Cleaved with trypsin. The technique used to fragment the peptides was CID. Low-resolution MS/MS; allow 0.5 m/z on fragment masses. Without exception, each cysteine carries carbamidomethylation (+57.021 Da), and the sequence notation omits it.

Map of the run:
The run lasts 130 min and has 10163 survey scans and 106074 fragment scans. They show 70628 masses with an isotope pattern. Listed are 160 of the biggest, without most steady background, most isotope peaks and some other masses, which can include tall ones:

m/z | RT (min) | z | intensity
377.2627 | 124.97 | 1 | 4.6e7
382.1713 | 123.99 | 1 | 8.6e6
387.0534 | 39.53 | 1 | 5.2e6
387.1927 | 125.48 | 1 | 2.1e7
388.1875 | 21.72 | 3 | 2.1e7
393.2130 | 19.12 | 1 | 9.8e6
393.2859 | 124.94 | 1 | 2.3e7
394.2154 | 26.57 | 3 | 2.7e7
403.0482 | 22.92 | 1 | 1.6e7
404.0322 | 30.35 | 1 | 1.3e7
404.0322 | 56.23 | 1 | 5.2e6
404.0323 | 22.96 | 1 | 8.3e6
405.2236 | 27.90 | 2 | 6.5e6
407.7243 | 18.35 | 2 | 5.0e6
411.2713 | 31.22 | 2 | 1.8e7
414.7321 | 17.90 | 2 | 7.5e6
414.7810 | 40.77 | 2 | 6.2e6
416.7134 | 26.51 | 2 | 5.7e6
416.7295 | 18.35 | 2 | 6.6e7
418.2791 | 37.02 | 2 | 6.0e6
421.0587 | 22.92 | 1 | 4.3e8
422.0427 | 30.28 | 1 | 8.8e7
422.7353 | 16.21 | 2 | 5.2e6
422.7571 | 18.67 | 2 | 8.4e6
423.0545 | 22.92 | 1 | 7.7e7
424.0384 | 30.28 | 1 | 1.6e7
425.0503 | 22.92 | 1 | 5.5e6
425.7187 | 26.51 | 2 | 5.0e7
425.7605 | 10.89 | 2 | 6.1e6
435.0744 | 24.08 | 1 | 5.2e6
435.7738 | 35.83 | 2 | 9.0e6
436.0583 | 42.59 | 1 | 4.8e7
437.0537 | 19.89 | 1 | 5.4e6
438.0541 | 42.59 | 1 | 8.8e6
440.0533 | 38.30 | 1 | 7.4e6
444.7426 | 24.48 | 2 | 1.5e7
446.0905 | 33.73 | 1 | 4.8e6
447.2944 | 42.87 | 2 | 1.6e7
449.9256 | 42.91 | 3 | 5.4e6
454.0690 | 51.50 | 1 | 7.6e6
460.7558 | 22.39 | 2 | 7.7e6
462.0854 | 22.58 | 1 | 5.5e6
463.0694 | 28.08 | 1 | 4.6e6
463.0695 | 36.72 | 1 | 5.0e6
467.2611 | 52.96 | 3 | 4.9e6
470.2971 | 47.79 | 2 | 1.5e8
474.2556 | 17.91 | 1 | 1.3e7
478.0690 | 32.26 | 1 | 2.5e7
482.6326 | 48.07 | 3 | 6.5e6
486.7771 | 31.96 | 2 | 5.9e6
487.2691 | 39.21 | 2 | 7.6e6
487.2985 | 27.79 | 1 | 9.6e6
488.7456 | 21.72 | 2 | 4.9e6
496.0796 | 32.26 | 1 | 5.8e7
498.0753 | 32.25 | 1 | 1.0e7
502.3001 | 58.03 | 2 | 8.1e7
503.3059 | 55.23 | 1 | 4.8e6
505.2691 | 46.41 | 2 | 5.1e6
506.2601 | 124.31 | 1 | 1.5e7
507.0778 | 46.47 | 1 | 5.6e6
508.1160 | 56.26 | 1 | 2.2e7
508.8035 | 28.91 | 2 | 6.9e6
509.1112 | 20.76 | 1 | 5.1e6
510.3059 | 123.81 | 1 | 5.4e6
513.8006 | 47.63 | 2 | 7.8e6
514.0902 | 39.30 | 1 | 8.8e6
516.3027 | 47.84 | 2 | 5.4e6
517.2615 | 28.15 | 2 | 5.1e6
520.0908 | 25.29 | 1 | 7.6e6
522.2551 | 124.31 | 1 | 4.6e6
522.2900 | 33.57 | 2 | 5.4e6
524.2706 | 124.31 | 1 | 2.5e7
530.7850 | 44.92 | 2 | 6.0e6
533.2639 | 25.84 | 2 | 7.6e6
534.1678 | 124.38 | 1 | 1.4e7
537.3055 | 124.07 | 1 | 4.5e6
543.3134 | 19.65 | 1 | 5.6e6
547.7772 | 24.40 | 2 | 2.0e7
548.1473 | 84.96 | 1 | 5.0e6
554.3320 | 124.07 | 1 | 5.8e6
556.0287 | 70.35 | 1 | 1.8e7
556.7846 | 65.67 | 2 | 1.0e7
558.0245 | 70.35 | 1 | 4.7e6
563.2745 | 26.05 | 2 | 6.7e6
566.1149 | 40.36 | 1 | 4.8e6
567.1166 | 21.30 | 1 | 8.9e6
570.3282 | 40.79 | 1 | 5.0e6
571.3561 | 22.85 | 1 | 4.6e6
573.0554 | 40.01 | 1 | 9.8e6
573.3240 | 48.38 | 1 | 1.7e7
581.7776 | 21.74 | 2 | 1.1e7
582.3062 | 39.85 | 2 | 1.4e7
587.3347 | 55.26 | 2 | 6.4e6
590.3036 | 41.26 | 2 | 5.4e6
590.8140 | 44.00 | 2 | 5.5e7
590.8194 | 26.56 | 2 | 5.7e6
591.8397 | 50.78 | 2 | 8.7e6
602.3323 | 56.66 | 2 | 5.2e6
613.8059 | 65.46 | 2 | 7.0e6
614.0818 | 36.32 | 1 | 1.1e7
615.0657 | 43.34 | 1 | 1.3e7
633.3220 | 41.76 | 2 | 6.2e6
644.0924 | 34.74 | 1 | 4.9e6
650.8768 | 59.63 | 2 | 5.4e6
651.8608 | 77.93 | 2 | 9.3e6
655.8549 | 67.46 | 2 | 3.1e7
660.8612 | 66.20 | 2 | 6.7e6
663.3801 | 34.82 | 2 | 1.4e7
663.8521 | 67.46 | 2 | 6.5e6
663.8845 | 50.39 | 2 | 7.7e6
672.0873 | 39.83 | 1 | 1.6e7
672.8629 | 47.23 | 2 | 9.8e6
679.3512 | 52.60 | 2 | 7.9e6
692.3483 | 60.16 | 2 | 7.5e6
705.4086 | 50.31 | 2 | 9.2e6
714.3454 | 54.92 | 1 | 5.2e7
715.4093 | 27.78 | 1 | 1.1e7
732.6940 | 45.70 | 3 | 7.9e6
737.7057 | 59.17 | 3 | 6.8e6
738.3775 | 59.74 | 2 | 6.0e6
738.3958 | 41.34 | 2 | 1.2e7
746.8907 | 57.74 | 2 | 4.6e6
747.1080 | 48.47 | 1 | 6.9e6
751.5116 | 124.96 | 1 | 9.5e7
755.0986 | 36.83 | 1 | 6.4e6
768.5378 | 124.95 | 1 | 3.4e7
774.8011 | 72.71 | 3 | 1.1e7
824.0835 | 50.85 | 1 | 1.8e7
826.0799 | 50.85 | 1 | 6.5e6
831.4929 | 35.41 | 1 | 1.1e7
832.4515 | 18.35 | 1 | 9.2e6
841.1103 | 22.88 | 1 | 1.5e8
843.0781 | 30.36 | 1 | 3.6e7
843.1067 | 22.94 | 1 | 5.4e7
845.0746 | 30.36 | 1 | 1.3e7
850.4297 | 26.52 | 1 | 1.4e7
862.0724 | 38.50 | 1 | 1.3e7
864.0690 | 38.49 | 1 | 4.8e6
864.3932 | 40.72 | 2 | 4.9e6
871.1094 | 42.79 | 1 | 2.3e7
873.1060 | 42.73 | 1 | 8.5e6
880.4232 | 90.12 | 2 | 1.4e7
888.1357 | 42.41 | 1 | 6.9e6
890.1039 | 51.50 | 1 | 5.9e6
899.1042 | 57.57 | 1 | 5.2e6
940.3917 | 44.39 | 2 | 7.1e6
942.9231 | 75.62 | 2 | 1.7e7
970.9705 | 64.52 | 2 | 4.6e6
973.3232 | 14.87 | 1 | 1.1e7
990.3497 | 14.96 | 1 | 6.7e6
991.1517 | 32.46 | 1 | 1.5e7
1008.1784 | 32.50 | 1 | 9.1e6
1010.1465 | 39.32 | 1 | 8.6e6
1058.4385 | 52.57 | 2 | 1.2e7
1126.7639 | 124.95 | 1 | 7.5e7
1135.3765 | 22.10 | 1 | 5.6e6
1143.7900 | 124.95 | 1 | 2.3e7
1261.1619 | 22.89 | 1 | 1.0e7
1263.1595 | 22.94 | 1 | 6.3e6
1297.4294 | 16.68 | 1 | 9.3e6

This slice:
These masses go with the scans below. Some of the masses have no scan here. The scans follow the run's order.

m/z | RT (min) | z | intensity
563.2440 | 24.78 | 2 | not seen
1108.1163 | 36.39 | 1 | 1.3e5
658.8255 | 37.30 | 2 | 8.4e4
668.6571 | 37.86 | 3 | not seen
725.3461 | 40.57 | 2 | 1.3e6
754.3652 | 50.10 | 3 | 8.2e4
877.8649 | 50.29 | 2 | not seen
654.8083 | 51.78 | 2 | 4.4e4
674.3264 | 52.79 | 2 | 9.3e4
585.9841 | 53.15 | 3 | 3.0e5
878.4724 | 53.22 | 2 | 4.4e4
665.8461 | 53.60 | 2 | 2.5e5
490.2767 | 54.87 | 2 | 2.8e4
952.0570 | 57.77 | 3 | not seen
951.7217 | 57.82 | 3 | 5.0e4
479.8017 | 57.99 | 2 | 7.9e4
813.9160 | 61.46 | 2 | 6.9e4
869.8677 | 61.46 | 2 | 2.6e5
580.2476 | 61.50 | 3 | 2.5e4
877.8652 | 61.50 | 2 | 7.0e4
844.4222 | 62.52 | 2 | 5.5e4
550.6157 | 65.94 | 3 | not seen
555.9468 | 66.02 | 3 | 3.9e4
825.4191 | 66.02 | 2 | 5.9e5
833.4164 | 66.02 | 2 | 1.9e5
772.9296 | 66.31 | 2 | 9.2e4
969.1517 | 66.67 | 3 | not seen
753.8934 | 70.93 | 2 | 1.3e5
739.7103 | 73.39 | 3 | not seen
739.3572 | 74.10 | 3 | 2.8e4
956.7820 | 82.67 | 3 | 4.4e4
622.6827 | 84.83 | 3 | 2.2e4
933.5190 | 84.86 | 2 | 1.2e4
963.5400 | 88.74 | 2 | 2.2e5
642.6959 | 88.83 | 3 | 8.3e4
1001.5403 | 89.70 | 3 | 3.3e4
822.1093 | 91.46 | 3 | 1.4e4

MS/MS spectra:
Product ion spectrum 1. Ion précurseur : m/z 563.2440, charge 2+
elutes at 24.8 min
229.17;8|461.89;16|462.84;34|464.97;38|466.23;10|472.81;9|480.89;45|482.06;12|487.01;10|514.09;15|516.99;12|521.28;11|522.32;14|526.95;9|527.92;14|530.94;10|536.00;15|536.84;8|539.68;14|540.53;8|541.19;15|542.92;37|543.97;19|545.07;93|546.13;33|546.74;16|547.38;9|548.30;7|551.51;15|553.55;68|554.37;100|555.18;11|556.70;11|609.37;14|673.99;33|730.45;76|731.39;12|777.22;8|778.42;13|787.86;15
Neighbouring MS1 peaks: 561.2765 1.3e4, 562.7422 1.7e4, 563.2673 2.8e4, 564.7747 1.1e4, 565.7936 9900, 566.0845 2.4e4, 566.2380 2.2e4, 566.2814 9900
Identified fragments:
- parent-H2O²⁺, 553.55
- y8²⁺, 462.84
- y7, 777.22
Leading candidate: AEM(+15.99)ASDDIEK isolated at M+1
Confidence: possible

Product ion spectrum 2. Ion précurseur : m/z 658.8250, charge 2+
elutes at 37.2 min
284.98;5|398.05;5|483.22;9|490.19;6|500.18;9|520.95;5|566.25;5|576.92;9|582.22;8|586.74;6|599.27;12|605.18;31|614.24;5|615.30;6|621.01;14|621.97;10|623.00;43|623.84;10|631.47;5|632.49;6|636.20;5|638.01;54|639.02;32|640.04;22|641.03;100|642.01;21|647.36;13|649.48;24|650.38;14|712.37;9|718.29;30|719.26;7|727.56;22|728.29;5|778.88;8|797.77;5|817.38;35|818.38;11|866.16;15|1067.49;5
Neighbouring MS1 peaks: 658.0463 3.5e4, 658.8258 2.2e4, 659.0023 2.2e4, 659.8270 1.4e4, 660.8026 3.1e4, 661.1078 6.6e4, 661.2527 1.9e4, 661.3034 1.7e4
Identified fragments:
- y7, 817.38
- y5, 605.18
- y6, 718.29
- b6, 599.27
- y7 13C, 818.38
- b5, 500.18
- b5-NH3, 483.22
- b7, 712.37
- b6-NH3, 582.22
- y6 13C, 719.26
- y4, 490.19
- y10²⁺, 586.74
Leading candidate: GSNQLVIDEADR
Confidence: probable

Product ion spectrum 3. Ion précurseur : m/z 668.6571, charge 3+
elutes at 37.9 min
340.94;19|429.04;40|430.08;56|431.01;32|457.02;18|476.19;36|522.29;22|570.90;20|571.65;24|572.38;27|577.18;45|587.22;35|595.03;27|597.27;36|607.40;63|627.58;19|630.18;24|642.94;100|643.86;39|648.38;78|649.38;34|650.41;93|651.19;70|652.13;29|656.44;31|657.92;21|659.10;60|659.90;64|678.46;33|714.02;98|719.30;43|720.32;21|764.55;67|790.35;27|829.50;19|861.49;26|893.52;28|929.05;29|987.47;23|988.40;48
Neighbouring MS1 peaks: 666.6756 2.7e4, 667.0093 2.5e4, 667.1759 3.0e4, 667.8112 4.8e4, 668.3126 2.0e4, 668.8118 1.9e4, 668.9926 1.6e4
Identified fragments:
- b13²⁺, 642.94
- b15²⁺, 714.02
- y6, 648.38
- b16²⁺, 764.55
- b12²⁺, 607.40
- y5, 577.18
- y7, 719.30
- y4, 476.19
- y6 13C, 649.38
- b14²⁺, 678.46
- b19²⁺ or y19-H2O²⁺, 929.05
- b18²⁺, 893.52
- y8, 790.35
- y9, 861.49
- b11²⁺ or y12-H2O²⁺, 571.65
- y6-H2O, 630.18
- b10²⁺, 522.29
- y7 13C, 720.32
Leading candidate: KEAAEGQEAEVAAAATEEAK isolated at M+1
Confidence: confident

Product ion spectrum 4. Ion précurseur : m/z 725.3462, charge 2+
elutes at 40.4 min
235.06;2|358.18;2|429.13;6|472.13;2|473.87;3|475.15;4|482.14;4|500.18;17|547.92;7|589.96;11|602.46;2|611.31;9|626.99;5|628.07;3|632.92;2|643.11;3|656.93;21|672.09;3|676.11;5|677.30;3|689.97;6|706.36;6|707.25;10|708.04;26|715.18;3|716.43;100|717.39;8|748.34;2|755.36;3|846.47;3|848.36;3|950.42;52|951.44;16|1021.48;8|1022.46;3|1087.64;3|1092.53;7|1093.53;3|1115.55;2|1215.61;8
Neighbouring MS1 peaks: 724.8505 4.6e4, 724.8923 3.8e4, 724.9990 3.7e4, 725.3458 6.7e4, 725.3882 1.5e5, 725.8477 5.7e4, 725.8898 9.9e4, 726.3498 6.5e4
Identified fragments:
- parent-H2O²⁺, 716.43
- y9, 950.42
- b5, 500.18
- y9 13C, 951.44
- b7-H2O or y7-H2O, 707.25
- y5, 611.31
- y10, 1021.48
- y11, 1092.53
- b4, 429.13
- y11 13C, 1093.53
- y10 13C, 1022.46
- a5, 472.13
- b11, 1115.55
- b3, 358.18
Leading candidate: DIEAAPQGGEFSTK
Confidence: probable

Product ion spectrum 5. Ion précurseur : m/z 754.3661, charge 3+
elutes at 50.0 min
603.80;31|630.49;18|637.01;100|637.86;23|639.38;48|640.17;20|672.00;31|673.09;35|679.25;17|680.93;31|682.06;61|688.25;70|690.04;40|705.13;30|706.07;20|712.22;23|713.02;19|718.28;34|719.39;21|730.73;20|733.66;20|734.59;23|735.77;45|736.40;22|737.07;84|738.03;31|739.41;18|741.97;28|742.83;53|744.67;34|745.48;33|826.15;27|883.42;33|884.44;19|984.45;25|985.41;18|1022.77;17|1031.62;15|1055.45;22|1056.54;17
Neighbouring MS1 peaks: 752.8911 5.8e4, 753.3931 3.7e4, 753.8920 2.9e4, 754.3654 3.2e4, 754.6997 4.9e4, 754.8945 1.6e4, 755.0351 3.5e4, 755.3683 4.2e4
Identified fragments:
- y19³⁺, 688.25
- b13²⁺, 639.38
- b14²⁺, 690.04
- b15²⁺, 718.28
- y8, 883.42
- b12²⁺, 603.80
- y9, 984.45
- y10, 1055.45
- y8 13C, 884.44
- y9 13C, 985.41
- y6, 739.41
- b13-H2O²⁺, 630.49
- y10 13C, 1056.54
- y19²⁺, 1031.62
Leading candidate: AGAPSPVDHNLFATGSYDQSVK
Confidence: probable

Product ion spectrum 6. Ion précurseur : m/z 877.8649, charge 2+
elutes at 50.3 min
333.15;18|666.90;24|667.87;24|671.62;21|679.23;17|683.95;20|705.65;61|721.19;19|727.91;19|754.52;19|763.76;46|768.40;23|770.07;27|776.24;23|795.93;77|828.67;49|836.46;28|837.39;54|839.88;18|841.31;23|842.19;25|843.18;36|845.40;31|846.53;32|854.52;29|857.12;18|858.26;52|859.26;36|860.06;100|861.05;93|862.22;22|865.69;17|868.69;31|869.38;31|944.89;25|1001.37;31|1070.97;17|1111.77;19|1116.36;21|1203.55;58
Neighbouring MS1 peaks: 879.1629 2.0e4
Identified fragments:
- y11, 1203.55
- y13²⁺, 763.76
- parent-H2O²⁺, 868.69
- y9, 1001.37
- y8, 854.52
- y8-H2O, 836.46
- y10, 1116.36
- y12²⁺, 683.95
- b6, 754.52
- y3, 333.15
Leading candidate: IDCYSDM(+15.99)SSSIFGEK
Confidence: confident

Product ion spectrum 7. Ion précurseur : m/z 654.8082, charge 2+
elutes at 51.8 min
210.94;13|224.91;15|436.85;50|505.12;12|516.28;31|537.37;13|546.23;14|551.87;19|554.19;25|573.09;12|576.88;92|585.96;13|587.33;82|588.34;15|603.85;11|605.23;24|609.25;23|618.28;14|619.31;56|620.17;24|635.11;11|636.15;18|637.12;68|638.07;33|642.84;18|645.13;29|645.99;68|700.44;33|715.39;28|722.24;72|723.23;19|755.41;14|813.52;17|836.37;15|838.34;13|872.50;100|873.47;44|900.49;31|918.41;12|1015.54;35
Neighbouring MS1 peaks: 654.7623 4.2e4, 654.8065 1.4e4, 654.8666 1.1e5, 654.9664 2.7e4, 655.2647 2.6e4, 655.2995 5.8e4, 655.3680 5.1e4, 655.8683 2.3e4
Identified fragments:
- b5, 587.33
- y6, 722.24
- parent-H2O²⁺, 645.99
- b8-H2O, 900.49
- y4, 554.19
- y6 13C, 723.23
- b5 13C, 588.34
- y7, 836.37
- b7, 755.41
- b8, 918.41
Leading candidate: LVPYNPAYQDE
Confidence: likely

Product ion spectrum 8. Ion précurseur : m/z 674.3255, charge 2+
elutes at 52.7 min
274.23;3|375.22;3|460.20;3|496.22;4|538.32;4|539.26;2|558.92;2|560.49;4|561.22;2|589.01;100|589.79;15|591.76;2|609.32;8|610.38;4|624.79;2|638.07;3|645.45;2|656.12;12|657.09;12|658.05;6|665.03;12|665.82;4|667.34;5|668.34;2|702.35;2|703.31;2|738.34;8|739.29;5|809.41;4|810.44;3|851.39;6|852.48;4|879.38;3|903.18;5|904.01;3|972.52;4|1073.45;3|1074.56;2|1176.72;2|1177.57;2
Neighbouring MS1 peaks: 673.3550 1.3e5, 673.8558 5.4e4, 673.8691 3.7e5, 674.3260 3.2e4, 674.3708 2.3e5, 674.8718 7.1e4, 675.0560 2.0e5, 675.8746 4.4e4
Identified fragments: no ion series assigned
Leading candidate: unknown

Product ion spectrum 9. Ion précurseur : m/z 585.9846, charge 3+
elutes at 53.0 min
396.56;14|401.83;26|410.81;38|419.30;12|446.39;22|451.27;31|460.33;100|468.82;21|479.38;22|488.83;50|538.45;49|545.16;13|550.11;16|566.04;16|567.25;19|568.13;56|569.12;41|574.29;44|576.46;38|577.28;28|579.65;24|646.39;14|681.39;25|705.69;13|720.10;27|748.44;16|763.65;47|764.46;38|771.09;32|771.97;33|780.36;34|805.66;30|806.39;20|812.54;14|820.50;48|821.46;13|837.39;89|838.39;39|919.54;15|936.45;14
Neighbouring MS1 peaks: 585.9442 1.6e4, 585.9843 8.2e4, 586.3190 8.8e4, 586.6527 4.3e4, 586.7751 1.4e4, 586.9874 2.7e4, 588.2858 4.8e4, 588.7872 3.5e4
Identified fragments:
- b9²⁺, 460.33
- y8, 837.39
- b10²⁺, 488.83
- b11²⁺, 538.45
- b8, 820.50
- y8 13C, 838.39
- b8²⁺, 410.81
- y7, 780.36
- b16²⁺, 805.66
- b14²⁺, 720.10
- b8-H2O²⁺, 401.83
- y6, 681.39
- y9²⁺, 468.82
- b15²⁺, 748.44
- b9, 919.54
- b13²⁺, 646.39
- y9, 936.45
- b8 13C, 821.46
- y8²⁺, 419.30
Leading candidate: IHNIGATLVGVDTFGNK
Confidence: confident

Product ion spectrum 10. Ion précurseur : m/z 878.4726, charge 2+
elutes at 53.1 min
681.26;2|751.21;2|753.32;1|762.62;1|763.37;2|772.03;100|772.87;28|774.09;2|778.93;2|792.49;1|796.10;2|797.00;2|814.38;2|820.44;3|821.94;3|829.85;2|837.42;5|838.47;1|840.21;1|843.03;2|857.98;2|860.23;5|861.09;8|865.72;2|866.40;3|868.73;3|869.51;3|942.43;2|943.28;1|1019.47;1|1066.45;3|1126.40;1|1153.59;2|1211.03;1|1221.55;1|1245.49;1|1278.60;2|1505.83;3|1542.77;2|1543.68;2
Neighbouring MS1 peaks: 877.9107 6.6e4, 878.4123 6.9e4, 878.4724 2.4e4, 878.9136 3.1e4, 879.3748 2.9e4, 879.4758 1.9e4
Identified fragments:
- y8, 837.42
- parent-H2O²⁺, 869.51
- y15, 1505.83
- y16²⁺, 821.94
- y13, 1278.60
- y8 13C, 838.47
Leading candidate: IHNIGATLVGVDTFGNK
Confidence: probable

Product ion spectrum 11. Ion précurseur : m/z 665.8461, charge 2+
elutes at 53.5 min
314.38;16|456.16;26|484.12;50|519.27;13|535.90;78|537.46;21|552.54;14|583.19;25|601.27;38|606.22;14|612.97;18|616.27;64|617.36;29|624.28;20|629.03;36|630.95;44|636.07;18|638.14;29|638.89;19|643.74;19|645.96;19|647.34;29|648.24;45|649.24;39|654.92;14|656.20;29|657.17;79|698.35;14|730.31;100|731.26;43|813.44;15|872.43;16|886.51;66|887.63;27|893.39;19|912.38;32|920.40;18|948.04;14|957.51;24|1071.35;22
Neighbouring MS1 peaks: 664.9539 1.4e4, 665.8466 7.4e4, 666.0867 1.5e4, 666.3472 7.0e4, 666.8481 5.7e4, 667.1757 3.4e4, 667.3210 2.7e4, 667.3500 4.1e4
Identified fragments:
- y6, 730.31
- parent-H2O²⁺, 657.17
- y10²⁺, 535.90
- y8, 886.51
- y5, 616.27
- b5-H2O, 484.12
- y6 13C, 731.26
- b6, 601.27
- y5 13C, 617.36
- y8 13C, 887.63
- b6-H2O, 583.19
- y9, 957.51
- b10, 1071.35
- b9-H2O, 893.39
- b7-NH3, 698.35
- y4, 519.27
Leading candidate: EMLAGVNPVCIK
Confidence: confident

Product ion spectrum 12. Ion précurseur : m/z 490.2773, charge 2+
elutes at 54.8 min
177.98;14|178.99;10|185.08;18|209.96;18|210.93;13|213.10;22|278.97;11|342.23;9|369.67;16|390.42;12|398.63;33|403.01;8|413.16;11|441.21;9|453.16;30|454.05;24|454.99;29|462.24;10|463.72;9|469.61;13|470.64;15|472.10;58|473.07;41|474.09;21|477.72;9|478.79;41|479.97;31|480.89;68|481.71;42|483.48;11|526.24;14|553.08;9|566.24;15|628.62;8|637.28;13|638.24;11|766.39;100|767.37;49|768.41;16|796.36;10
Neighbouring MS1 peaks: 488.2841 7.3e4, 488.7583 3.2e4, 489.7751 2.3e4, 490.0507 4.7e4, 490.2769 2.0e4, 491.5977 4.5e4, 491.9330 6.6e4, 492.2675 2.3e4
Identified fragments:
- y6, 766.39
- parent-H2O²⁺, 480.89
- y6 13C, 767.37
- y3, 453.16
- b2, 213.10
- a2, 185.08
- y4, 566.24
- b5, 526.24
- y5, 637.28
- b4, 413.16
- b3, 342.23
Leading candidate: IVEALFMR isolated at M+1
Confidence: confident

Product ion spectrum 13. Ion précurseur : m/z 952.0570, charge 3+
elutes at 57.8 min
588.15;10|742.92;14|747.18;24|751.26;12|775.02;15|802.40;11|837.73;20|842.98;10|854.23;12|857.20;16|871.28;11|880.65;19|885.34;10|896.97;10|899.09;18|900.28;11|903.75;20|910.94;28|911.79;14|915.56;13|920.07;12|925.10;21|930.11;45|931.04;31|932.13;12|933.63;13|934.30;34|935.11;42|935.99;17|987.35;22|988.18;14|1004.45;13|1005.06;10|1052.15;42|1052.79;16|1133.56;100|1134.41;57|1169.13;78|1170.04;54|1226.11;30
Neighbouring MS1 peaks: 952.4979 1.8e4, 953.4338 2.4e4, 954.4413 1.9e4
Identified fragments:
- y20²⁺, 1133.56
- y21²⁺, 1169.13
- y17²⁺, 930.11
- y19²⁺, 1052.15
- y18²⁺, 987.35
- b17²⁺ or y15²⁺, 837.73
- b7, 751.26
- y14²⁺, 802.40
- b6 or y16³⁺, 588.15
Leading candidate: GDACLAYEDPSAAHSAGGFYNDYDMR isolated at M+1
Confidence: probable

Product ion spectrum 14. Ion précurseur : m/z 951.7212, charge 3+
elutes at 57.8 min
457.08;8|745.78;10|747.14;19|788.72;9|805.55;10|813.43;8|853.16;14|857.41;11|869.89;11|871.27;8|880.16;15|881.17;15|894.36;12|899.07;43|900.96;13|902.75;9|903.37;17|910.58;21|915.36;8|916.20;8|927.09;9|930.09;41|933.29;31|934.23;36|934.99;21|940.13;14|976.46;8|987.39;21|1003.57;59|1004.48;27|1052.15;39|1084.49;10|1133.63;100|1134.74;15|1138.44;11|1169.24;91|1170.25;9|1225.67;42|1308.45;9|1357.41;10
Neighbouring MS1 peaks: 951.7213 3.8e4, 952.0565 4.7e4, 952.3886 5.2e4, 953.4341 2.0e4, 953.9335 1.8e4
Identified fragments:
- y20²⁺, 1133.63
- y21²⁺, 1169.24
- y22²⁺, 1225.67
- y17²⁺, 930.09
- y19²⁺, 1052.15
- y18²⁺, 987.39
- y16²⁺, 881.17
- b8, 880.16
- y11, 1308.45
- y6, 813.43
- y7, 976.46
Leading candidate: GDACLAYEDPSAAHSAGGFYNDYDMR
Confidence: probable

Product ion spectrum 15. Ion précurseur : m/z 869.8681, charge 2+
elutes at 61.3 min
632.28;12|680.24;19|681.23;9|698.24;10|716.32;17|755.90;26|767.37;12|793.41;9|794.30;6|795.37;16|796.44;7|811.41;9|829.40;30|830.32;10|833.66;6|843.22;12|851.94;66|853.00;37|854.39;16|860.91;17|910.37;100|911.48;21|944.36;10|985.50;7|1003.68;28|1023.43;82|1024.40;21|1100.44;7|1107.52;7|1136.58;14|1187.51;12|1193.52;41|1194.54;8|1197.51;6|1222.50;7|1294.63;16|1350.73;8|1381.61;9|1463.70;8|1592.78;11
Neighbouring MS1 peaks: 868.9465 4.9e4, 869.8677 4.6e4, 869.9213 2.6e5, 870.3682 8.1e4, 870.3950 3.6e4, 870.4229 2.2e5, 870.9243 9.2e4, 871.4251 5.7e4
Relative to scan 6, the neutral mass is about 15.99 Da lighter. Recurring here: that scan's y8. Shifted by that mass, divided by the ion's charge: that scan's y9 to 985.50, y10 to 1100.44, y11 to 1187.51, y13²⁺ to 755.90.
Identified fragments:
- y13²⁺, 755.90
- y6, 680.24
- parent-H2O²⁺, 860.91
- y8, 854.39
- y11, 1187.51
- y7, 767.37
- a8, 944.36
- y6 13C, 681.23
- y12, 1350.73
- b13, 1463.70
- y10, 1100.44
- y9, 985.50
Leading candidate: IDCYSDMSSSIFGEK
Confidence: probable

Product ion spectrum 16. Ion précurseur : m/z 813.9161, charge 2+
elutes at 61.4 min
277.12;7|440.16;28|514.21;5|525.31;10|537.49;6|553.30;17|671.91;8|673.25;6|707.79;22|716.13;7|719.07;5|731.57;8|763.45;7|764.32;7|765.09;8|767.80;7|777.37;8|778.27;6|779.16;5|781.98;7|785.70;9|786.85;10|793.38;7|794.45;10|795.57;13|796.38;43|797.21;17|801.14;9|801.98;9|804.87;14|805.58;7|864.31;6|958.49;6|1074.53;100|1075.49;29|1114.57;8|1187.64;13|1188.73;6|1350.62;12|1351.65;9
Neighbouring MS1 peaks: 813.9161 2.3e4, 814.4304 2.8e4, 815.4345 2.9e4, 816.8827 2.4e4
Identified fragments:
- y10, 1074.53
- y10 13C, 1075.49
- b3, 440.16
- b4, 553.30
- parent-H2O²⁺, 804.87
- y11, 1187.64
- y12, 1350.62
- a4, 525.31
- y12 13C, 1351.65
- y7, 777.37
- b2, 277.12
- b6, 763.45
- y8, 864.31
- y11 13C, 1188.73
Leading candidate: IYYLPLSDEEVSAK
Confidence: probable

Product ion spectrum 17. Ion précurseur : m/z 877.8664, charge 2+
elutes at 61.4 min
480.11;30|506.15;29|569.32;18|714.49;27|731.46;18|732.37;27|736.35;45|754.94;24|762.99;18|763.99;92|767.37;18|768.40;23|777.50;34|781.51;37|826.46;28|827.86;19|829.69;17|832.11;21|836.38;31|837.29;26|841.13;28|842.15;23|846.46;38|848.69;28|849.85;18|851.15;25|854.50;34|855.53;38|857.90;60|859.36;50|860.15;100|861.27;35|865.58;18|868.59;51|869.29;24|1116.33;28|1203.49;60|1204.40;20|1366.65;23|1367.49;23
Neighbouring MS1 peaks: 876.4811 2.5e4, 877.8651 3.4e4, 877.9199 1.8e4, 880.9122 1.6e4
Same precursor as scan 6, but 11 min later. Recurring here: scan 6's y8, y10, y11 and y13²⁺.
Identified fragments:
- y13²⁺, 763.99
- y11, 1203.49
- parent-H2O²⁺, 868.59
- y8, 854.50
- y4, 480.11
- y10, 1116.33
- y13-H2O²⁺, 754.94
- y12, 1366.65
- y12 13C, 1367.49
- y11 13C, 1204.40
- y7, 767.37
Leading candidate: IDCYSDM(+15.99)SSSIFGEK
Confidence: confident

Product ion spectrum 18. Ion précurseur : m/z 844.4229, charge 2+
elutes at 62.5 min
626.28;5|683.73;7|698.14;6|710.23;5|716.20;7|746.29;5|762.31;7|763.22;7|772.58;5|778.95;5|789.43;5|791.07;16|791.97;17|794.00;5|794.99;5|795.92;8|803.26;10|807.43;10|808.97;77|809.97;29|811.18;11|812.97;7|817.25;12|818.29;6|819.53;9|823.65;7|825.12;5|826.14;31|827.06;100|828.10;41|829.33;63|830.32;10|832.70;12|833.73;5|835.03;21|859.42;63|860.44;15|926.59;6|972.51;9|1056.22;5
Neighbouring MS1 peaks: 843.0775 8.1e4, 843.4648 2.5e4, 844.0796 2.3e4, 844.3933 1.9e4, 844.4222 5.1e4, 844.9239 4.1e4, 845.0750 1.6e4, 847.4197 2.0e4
Identified fragments:
- y8, 859.42
- b8, 829.33
- y8 13C, 860.44
- b8 13C, 830.32
- y9, 972.51
- b7, 716.20
- y7, 762.31
Leading candidate: EAEVESALPLQTSVSQ
Confidence: possible

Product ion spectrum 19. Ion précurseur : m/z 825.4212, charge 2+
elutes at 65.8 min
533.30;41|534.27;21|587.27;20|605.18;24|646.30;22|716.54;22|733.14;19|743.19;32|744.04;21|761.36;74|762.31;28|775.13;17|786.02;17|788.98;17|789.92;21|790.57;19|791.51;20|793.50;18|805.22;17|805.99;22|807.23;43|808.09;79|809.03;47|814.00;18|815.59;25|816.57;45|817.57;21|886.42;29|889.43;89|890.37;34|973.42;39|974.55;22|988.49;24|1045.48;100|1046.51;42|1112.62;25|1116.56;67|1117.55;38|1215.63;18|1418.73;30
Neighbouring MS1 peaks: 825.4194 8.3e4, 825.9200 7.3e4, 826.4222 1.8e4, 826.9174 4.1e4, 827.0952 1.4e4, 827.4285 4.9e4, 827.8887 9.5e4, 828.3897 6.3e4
Identified fragments:
- y10, 1045.48
- y8, 889.43
- y7 or b8, 761.36
- y11, 1116.56
- parent-H2O²⁺, 816.57
- y10 13C, 1046.51
- y5, 533.30
- y8 13C, 890.37
- b14, 1418.73
- b6, 605.18
- y9, 988.49
- y6, 646.30
- y14²⁺, 716.54
- b5, 534.27
- b6-H2O, 587.27
- y12, 1215.63
Leading candidate: FASEVAGVQDLGMLGR
Confidence: confident

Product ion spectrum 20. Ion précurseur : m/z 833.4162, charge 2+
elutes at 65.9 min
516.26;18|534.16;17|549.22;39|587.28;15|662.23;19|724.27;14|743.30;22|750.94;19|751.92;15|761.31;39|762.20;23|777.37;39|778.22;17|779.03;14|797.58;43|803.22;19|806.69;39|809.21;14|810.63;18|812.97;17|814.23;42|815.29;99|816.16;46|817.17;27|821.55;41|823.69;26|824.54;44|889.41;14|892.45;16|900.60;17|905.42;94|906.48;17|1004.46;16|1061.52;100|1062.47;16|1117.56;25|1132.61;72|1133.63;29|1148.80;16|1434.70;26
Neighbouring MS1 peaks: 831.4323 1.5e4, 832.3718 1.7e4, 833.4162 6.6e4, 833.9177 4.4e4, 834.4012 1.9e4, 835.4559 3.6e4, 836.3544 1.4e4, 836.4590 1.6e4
Compared with scan 19, this peptide measures about 15.99 Da heavier. Recurring here: scan 19's b5. Shifted by that mass: that scan's b14 to 1434.70, y5 to 549.22, y8 to 905.42, y10 to 1061.52, y11 to 1132.61.
Identified fragments:
- y10, 1061.52
- y8, 905.42
- y11, 1132.61
- parent-H2O²⁺, 824.54
- y5, 549.22
- y7, 777.37
- b8, 761.31
- y11 13C, 1133.63
- b14, 1434.70
- b11, 1117.56
- b8 13C, 762.20
- b8-H2O, 743.30
- y15-H2O²⁺, 750.94
- b7 or y6, 662.23
- b5-H2O, 516.26
- y7 13C, 778.22
- b5, 534.16
- y8 13C, 906.48
- y10 13C, 1062.47
- y9 or b10, 1004.46
- b6-H2O, 587.28
- b9, 889.41
- y14²⁺, 724.27
Leading candidate: FASEVAGVQDLGM(+15.99)LGR
Confidence: confident

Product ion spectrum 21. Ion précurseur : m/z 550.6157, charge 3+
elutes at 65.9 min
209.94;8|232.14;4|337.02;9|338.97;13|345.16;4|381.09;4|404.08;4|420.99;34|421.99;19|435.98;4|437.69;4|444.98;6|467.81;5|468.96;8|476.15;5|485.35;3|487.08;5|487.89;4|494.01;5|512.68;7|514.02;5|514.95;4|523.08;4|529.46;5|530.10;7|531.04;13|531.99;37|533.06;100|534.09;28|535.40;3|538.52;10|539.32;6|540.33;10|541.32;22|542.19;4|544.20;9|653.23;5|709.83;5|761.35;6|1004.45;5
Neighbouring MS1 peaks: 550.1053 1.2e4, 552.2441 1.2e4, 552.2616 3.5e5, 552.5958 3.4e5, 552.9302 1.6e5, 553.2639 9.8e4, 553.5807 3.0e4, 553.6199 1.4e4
Identified fragments:
- y5, 533.06
- y4, 476.15
- b10, 1004.45
- b14²⁺, 709.83
- b13²⁺, 653.23
- y2, 232.14
- y3, 345.16
Leading candidate: FASEVAGVQDLGMLGR
Confidence: confident

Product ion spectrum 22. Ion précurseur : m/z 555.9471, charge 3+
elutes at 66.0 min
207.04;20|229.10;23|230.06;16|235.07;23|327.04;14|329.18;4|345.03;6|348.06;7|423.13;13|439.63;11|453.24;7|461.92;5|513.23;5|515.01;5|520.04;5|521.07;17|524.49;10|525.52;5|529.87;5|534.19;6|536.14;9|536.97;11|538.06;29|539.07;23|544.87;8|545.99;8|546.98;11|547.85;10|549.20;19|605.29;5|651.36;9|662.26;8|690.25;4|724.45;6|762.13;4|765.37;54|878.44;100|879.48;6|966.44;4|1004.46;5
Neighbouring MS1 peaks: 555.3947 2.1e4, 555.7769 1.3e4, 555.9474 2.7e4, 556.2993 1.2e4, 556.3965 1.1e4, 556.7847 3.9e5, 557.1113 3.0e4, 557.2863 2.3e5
The same neutral mass as scan 20, in a different charge state and at about the same time. The peaks in common include scan 20's b5, y5 and y14²⁺.
Identified fragments:
- y5, 549.20
- y3-H2O, 327.04
- y8²⁺, 453.24
- y3, 345.03
- b5, 534.19
- y14²⁺, 724.45
- b6, 605.29
Leading candidate: FASEVAGVQDLGM(+15.99)LGR
Confidence: probable

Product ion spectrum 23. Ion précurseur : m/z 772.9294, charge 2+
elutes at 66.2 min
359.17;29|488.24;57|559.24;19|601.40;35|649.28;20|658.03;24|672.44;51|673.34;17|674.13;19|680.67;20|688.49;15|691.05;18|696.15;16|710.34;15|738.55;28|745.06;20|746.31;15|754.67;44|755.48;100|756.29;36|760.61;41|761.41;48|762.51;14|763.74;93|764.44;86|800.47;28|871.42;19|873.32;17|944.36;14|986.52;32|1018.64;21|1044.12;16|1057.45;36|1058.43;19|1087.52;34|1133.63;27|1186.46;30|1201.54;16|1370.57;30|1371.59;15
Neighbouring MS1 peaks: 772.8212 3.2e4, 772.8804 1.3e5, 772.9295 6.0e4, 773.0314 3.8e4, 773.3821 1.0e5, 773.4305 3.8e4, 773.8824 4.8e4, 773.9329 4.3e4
Identified fragments:
- parent-H2O²⁺, 763.74
- y4, 488.24
- y7, 761.41
- b11, 1057.45
- b10, 986.52
- y11, 1133.63
- y10, 1018.64
- y13²⁺, 680.67
- b11 13C, 1058.43
- y5, 559.24
- y7 13C, 762.51
Leading candidate: GQLLDSGITTADILK
Confidence: probable

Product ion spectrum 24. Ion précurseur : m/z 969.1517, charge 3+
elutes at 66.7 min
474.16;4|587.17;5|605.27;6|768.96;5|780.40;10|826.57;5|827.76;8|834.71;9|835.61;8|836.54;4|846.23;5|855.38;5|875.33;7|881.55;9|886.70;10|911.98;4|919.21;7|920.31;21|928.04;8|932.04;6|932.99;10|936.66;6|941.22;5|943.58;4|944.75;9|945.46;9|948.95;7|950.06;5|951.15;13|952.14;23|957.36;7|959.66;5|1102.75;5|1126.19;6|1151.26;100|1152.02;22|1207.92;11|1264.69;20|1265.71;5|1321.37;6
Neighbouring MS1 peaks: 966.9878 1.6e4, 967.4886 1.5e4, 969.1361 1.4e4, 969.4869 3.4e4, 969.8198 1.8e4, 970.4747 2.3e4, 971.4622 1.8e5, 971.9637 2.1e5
Identified fragments:
- y21²⁺, 1151.26
- y23²⁺, 1264.69
- y22²⁺ or b22²⁺, 1207.92
- y14²⁺, 780.40
- y24³⁺, 881.55
- y17²⁺, 945.46
- y24²⁺, 1321.37
- b5, 605.27
- y20²⁺, 1102.75
Leading candidate: YTINLPTDVSEIRPGQDVTITTDNDK
Confidence: probable

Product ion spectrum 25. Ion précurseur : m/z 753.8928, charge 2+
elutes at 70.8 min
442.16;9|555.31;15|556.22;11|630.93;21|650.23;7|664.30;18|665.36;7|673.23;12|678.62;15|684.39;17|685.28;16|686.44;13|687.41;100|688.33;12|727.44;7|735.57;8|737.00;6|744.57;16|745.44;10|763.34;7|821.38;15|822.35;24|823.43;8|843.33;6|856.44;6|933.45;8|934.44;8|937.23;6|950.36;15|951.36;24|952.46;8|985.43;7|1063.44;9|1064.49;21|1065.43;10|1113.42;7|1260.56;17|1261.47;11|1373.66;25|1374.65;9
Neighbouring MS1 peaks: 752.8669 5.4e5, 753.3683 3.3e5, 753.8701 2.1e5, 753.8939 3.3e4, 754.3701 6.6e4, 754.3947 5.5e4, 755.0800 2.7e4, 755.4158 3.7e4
Identified fragments:
- y9, 1064.49
- y5, 664.30
- y9 13C, 1065.43
- y8, 933.45
- y5 13C, 665.36
- b8-NH3, 727.44
- y6, 763.34
- b9, 843.33
Leading candidate: SNLAGMGIVPLCFK
Confidence: probable

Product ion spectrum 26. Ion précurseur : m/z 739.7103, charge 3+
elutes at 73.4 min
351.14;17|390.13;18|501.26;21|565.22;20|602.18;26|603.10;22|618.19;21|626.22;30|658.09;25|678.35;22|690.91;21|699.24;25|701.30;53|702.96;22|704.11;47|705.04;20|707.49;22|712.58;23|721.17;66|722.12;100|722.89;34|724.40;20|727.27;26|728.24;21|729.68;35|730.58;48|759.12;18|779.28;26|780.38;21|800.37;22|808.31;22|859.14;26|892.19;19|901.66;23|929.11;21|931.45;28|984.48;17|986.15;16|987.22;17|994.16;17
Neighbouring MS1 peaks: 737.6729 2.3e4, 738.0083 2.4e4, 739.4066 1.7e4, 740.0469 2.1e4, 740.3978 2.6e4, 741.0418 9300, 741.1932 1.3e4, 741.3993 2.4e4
Identified fragments:
- y5, 701.30
- b10, 931.45
- y4, 602.18
- b18²⁺, 859.14
- y6, 800.37
- b17²⁺, 808.31
- y3, 501.26
- b16²⁺, 759.12
- y5²⁺, 351.14
Leading candidate: LLATSGVFAADNAADVVTYYR
Confidence: probable

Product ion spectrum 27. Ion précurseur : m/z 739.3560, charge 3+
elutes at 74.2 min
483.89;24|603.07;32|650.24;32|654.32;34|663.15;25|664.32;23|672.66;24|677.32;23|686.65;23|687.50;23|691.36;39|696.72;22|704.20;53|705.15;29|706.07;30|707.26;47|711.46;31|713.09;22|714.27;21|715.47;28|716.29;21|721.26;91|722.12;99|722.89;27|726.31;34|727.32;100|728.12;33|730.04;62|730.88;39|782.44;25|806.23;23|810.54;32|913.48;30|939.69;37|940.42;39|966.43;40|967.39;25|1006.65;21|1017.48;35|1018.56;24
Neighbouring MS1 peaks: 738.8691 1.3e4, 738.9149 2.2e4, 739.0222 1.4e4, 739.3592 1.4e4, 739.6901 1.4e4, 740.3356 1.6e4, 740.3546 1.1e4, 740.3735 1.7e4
Identified fragments: no ion series assigned
Leading candidate: unidentified

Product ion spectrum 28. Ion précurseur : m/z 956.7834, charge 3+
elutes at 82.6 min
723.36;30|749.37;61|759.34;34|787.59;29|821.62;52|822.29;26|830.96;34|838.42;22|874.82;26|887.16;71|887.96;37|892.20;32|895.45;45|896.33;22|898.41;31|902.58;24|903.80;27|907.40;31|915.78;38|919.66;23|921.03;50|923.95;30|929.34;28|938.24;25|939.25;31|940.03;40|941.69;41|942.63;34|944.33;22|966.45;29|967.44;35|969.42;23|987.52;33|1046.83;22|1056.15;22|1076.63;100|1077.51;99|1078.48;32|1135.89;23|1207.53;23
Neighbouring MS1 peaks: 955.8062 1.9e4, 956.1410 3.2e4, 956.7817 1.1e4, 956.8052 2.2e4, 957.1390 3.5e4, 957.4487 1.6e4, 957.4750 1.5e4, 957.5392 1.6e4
Identified fragments:
- y10, 1076.63
- y17²⁺, 892.20
- y11, 1207.53
- b10, 969.42
- b19²⁺, 944.33
Leading candidate: LPSPMGESAVDCASLGSMPDIEFTIGGK isolated at M+2
Confidence: possible

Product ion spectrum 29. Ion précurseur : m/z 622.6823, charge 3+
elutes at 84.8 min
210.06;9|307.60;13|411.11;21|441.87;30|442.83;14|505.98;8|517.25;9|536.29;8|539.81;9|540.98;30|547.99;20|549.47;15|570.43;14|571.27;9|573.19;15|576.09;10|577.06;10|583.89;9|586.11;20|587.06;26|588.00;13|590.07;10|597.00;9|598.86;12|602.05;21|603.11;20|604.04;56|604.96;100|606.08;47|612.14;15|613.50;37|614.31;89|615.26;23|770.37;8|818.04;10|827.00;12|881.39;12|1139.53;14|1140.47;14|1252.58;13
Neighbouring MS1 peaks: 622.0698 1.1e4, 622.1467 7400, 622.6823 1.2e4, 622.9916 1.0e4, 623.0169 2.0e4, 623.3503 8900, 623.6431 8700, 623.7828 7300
Identified fragments:
- y6, 614.31
- y6 13C, 615.26
- b10²⁺, 570.43
- b10, 1139.53
- y6²⁺, 307.60
- b11, 1252.58
- y15²⁺, 827.00
- b8, 881.39
- y15-H2O²⁺, 818.04
- y5, 517.25
- b9²⁺, 505.98
- y14²⁺, 770.37
Leading candidate: NVLLQALEEELPAGTIR
Confidence: probable

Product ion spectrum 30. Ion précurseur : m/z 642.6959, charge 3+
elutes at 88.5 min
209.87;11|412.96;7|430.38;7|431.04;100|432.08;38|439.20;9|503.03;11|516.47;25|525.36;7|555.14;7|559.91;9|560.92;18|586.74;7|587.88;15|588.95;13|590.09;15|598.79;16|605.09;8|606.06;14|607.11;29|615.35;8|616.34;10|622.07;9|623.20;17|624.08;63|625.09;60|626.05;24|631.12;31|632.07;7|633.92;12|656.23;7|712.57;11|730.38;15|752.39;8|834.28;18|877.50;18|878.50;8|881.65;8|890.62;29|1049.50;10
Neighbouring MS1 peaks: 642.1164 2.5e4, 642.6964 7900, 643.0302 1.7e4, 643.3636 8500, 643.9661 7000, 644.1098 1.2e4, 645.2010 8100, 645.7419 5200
Identified fragments:
- b16²⁺, 890.62
- b10-H2O²⁺, 516.47
- b15²⁺, 834.28
- y7, 877.50
- b11²⁺, 598.79
- y10²⁺, 587.88
- b11-H2O²⁺, 590.09
- y6, 730.38
- b13²⁺, 712.57
- b10, 1049.50
- y5, 616.34
- y7²⁺, 439.20
- b16-H2O²⁺, 881.65
- b7, 752.39
- y7 13C, 878.50
- b10²⁺, 525.36
Leading candidate: VPFPLPTPSIFNLDQIK
Confidence: probable

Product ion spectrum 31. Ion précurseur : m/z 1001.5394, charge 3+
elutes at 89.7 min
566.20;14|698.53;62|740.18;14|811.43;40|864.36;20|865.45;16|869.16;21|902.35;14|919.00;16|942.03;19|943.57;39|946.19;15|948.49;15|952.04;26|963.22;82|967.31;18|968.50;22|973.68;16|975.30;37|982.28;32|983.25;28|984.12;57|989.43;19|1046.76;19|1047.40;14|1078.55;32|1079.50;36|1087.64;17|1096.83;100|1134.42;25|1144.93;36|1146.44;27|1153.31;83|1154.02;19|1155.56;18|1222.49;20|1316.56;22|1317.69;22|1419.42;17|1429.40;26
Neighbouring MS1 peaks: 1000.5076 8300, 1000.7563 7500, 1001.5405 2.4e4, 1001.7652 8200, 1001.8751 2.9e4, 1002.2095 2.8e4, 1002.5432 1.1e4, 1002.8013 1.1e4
Identified fragments:
- b21²⁺, 1096.83
- b22²⁺, 1153.31
- y18²⁺, 963.22
- y6, 698.53
- y7, 811.43
- b18²⁺, 975.30
- b10, 1078.55
- y12, 1316.56
- y12 13C, 1317.69
- y22²⁺, 1155.56
- b21-H2O²⁺, 1087.64
- b20²⁺, 1047.40
Leading candidate: HEITVIGDNVPAPITEFDSGVIPLDILK
Confidence: probable

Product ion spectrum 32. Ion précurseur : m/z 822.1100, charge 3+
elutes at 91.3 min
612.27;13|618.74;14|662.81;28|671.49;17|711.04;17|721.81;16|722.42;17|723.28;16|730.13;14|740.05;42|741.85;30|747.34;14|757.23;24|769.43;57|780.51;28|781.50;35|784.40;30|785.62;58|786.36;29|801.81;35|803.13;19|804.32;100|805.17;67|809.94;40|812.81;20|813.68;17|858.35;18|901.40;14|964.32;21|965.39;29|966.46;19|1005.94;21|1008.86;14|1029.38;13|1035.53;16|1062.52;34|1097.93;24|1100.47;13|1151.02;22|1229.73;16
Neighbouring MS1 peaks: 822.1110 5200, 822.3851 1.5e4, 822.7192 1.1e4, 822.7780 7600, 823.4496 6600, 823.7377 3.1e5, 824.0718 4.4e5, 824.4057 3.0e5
Identified fragments:
- b8, 769.43
- b22²⁺, 1062.52
- y8, 780.51
- b21²⁺, 1005.94
- b12, 1229.73
- y13²⁺, 618.74
- b11, 1100.47
- b10, 1029.38
Leading candidate: EGPETIAAFIAEPVMGAGGVILPPK
Confidence: possible
Other candidates: EGPETIAAFIAEPVMGAGGVIIPPK [unlikely]

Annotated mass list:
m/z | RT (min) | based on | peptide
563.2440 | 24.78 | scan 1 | AEM(+15.99)ASDDIEK isolated at M+1 (only a guess)
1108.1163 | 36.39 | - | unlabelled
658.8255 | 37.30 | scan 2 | GSNQLVIDEADR
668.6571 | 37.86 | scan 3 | KEAAEGQEAEVAAAATEEAK isolated at M+1
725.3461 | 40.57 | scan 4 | DIEAAPQGGEFSTK
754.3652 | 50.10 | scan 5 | AGAPSPVDHNLFATGSYDQSVK
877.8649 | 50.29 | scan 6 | IDCYSDM(+15.99)SSSIFGEK
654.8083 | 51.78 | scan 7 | LVPYNPAYQDE (uncertain)
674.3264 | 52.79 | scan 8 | unlabelled
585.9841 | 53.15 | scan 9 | IHNIGATLVGVDTFGNK
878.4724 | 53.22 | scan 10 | IHNIGATLVGVDTFGNK
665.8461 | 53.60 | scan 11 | EMLAGVNPVCIK
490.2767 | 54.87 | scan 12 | IVEALFMR isolated at M+1
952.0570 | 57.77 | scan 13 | GDACLAYEDPSAAHSAGGFYNDYDMR isolated at M+1
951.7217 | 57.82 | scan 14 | GDACLAYEDPSAAHSAGGFYNDYDMR
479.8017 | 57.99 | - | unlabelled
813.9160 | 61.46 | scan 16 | IYYLPLSDEEVSAK
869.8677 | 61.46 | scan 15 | IDCYSDMSSSIFGEK
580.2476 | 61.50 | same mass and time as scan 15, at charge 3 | IDCYSDMSSSIFGEK
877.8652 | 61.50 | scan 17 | IDCYSDM(+15.99)SSSIFGEK
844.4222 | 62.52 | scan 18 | EAEVESALPLQTSVSQ (uncertain)
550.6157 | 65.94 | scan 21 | FASEVAGVQDLGMLGR
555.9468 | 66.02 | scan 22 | FASEVAGVQDLGM(+15.99)LGR
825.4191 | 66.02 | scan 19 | FASEVAGVQDLGMLGR
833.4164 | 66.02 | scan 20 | FASEVAGVQDLGM(+15.99)LGR
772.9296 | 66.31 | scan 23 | GQLLDSGITTADILK
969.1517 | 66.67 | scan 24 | YTINLPTDVSEIRPGQDVTITTDNDK
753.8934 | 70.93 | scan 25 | SNLAGMGIVPLCFK
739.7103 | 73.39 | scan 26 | LLATSGVFAADNAADVVTYYR
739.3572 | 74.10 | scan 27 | unlabelled
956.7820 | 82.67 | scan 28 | LPSPMGESAVDCASLGSMPDIEFTIGGK isolated at M+2 (uncertain)
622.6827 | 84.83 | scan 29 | NVLLQALEEELPAGTIR
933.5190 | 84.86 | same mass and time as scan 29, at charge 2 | NVLLQALEEELPAGTIR
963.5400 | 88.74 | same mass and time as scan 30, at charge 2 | VPFPLPTPSIFNLDQIK
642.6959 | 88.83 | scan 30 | VPFPLPTPSIFNLDQIK
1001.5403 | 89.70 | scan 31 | HEITVIGDNVPAPITEFDSGVIPLDILK
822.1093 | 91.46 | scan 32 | EGPETIAAFIAEPVMGAGGVILPPK (only a guess)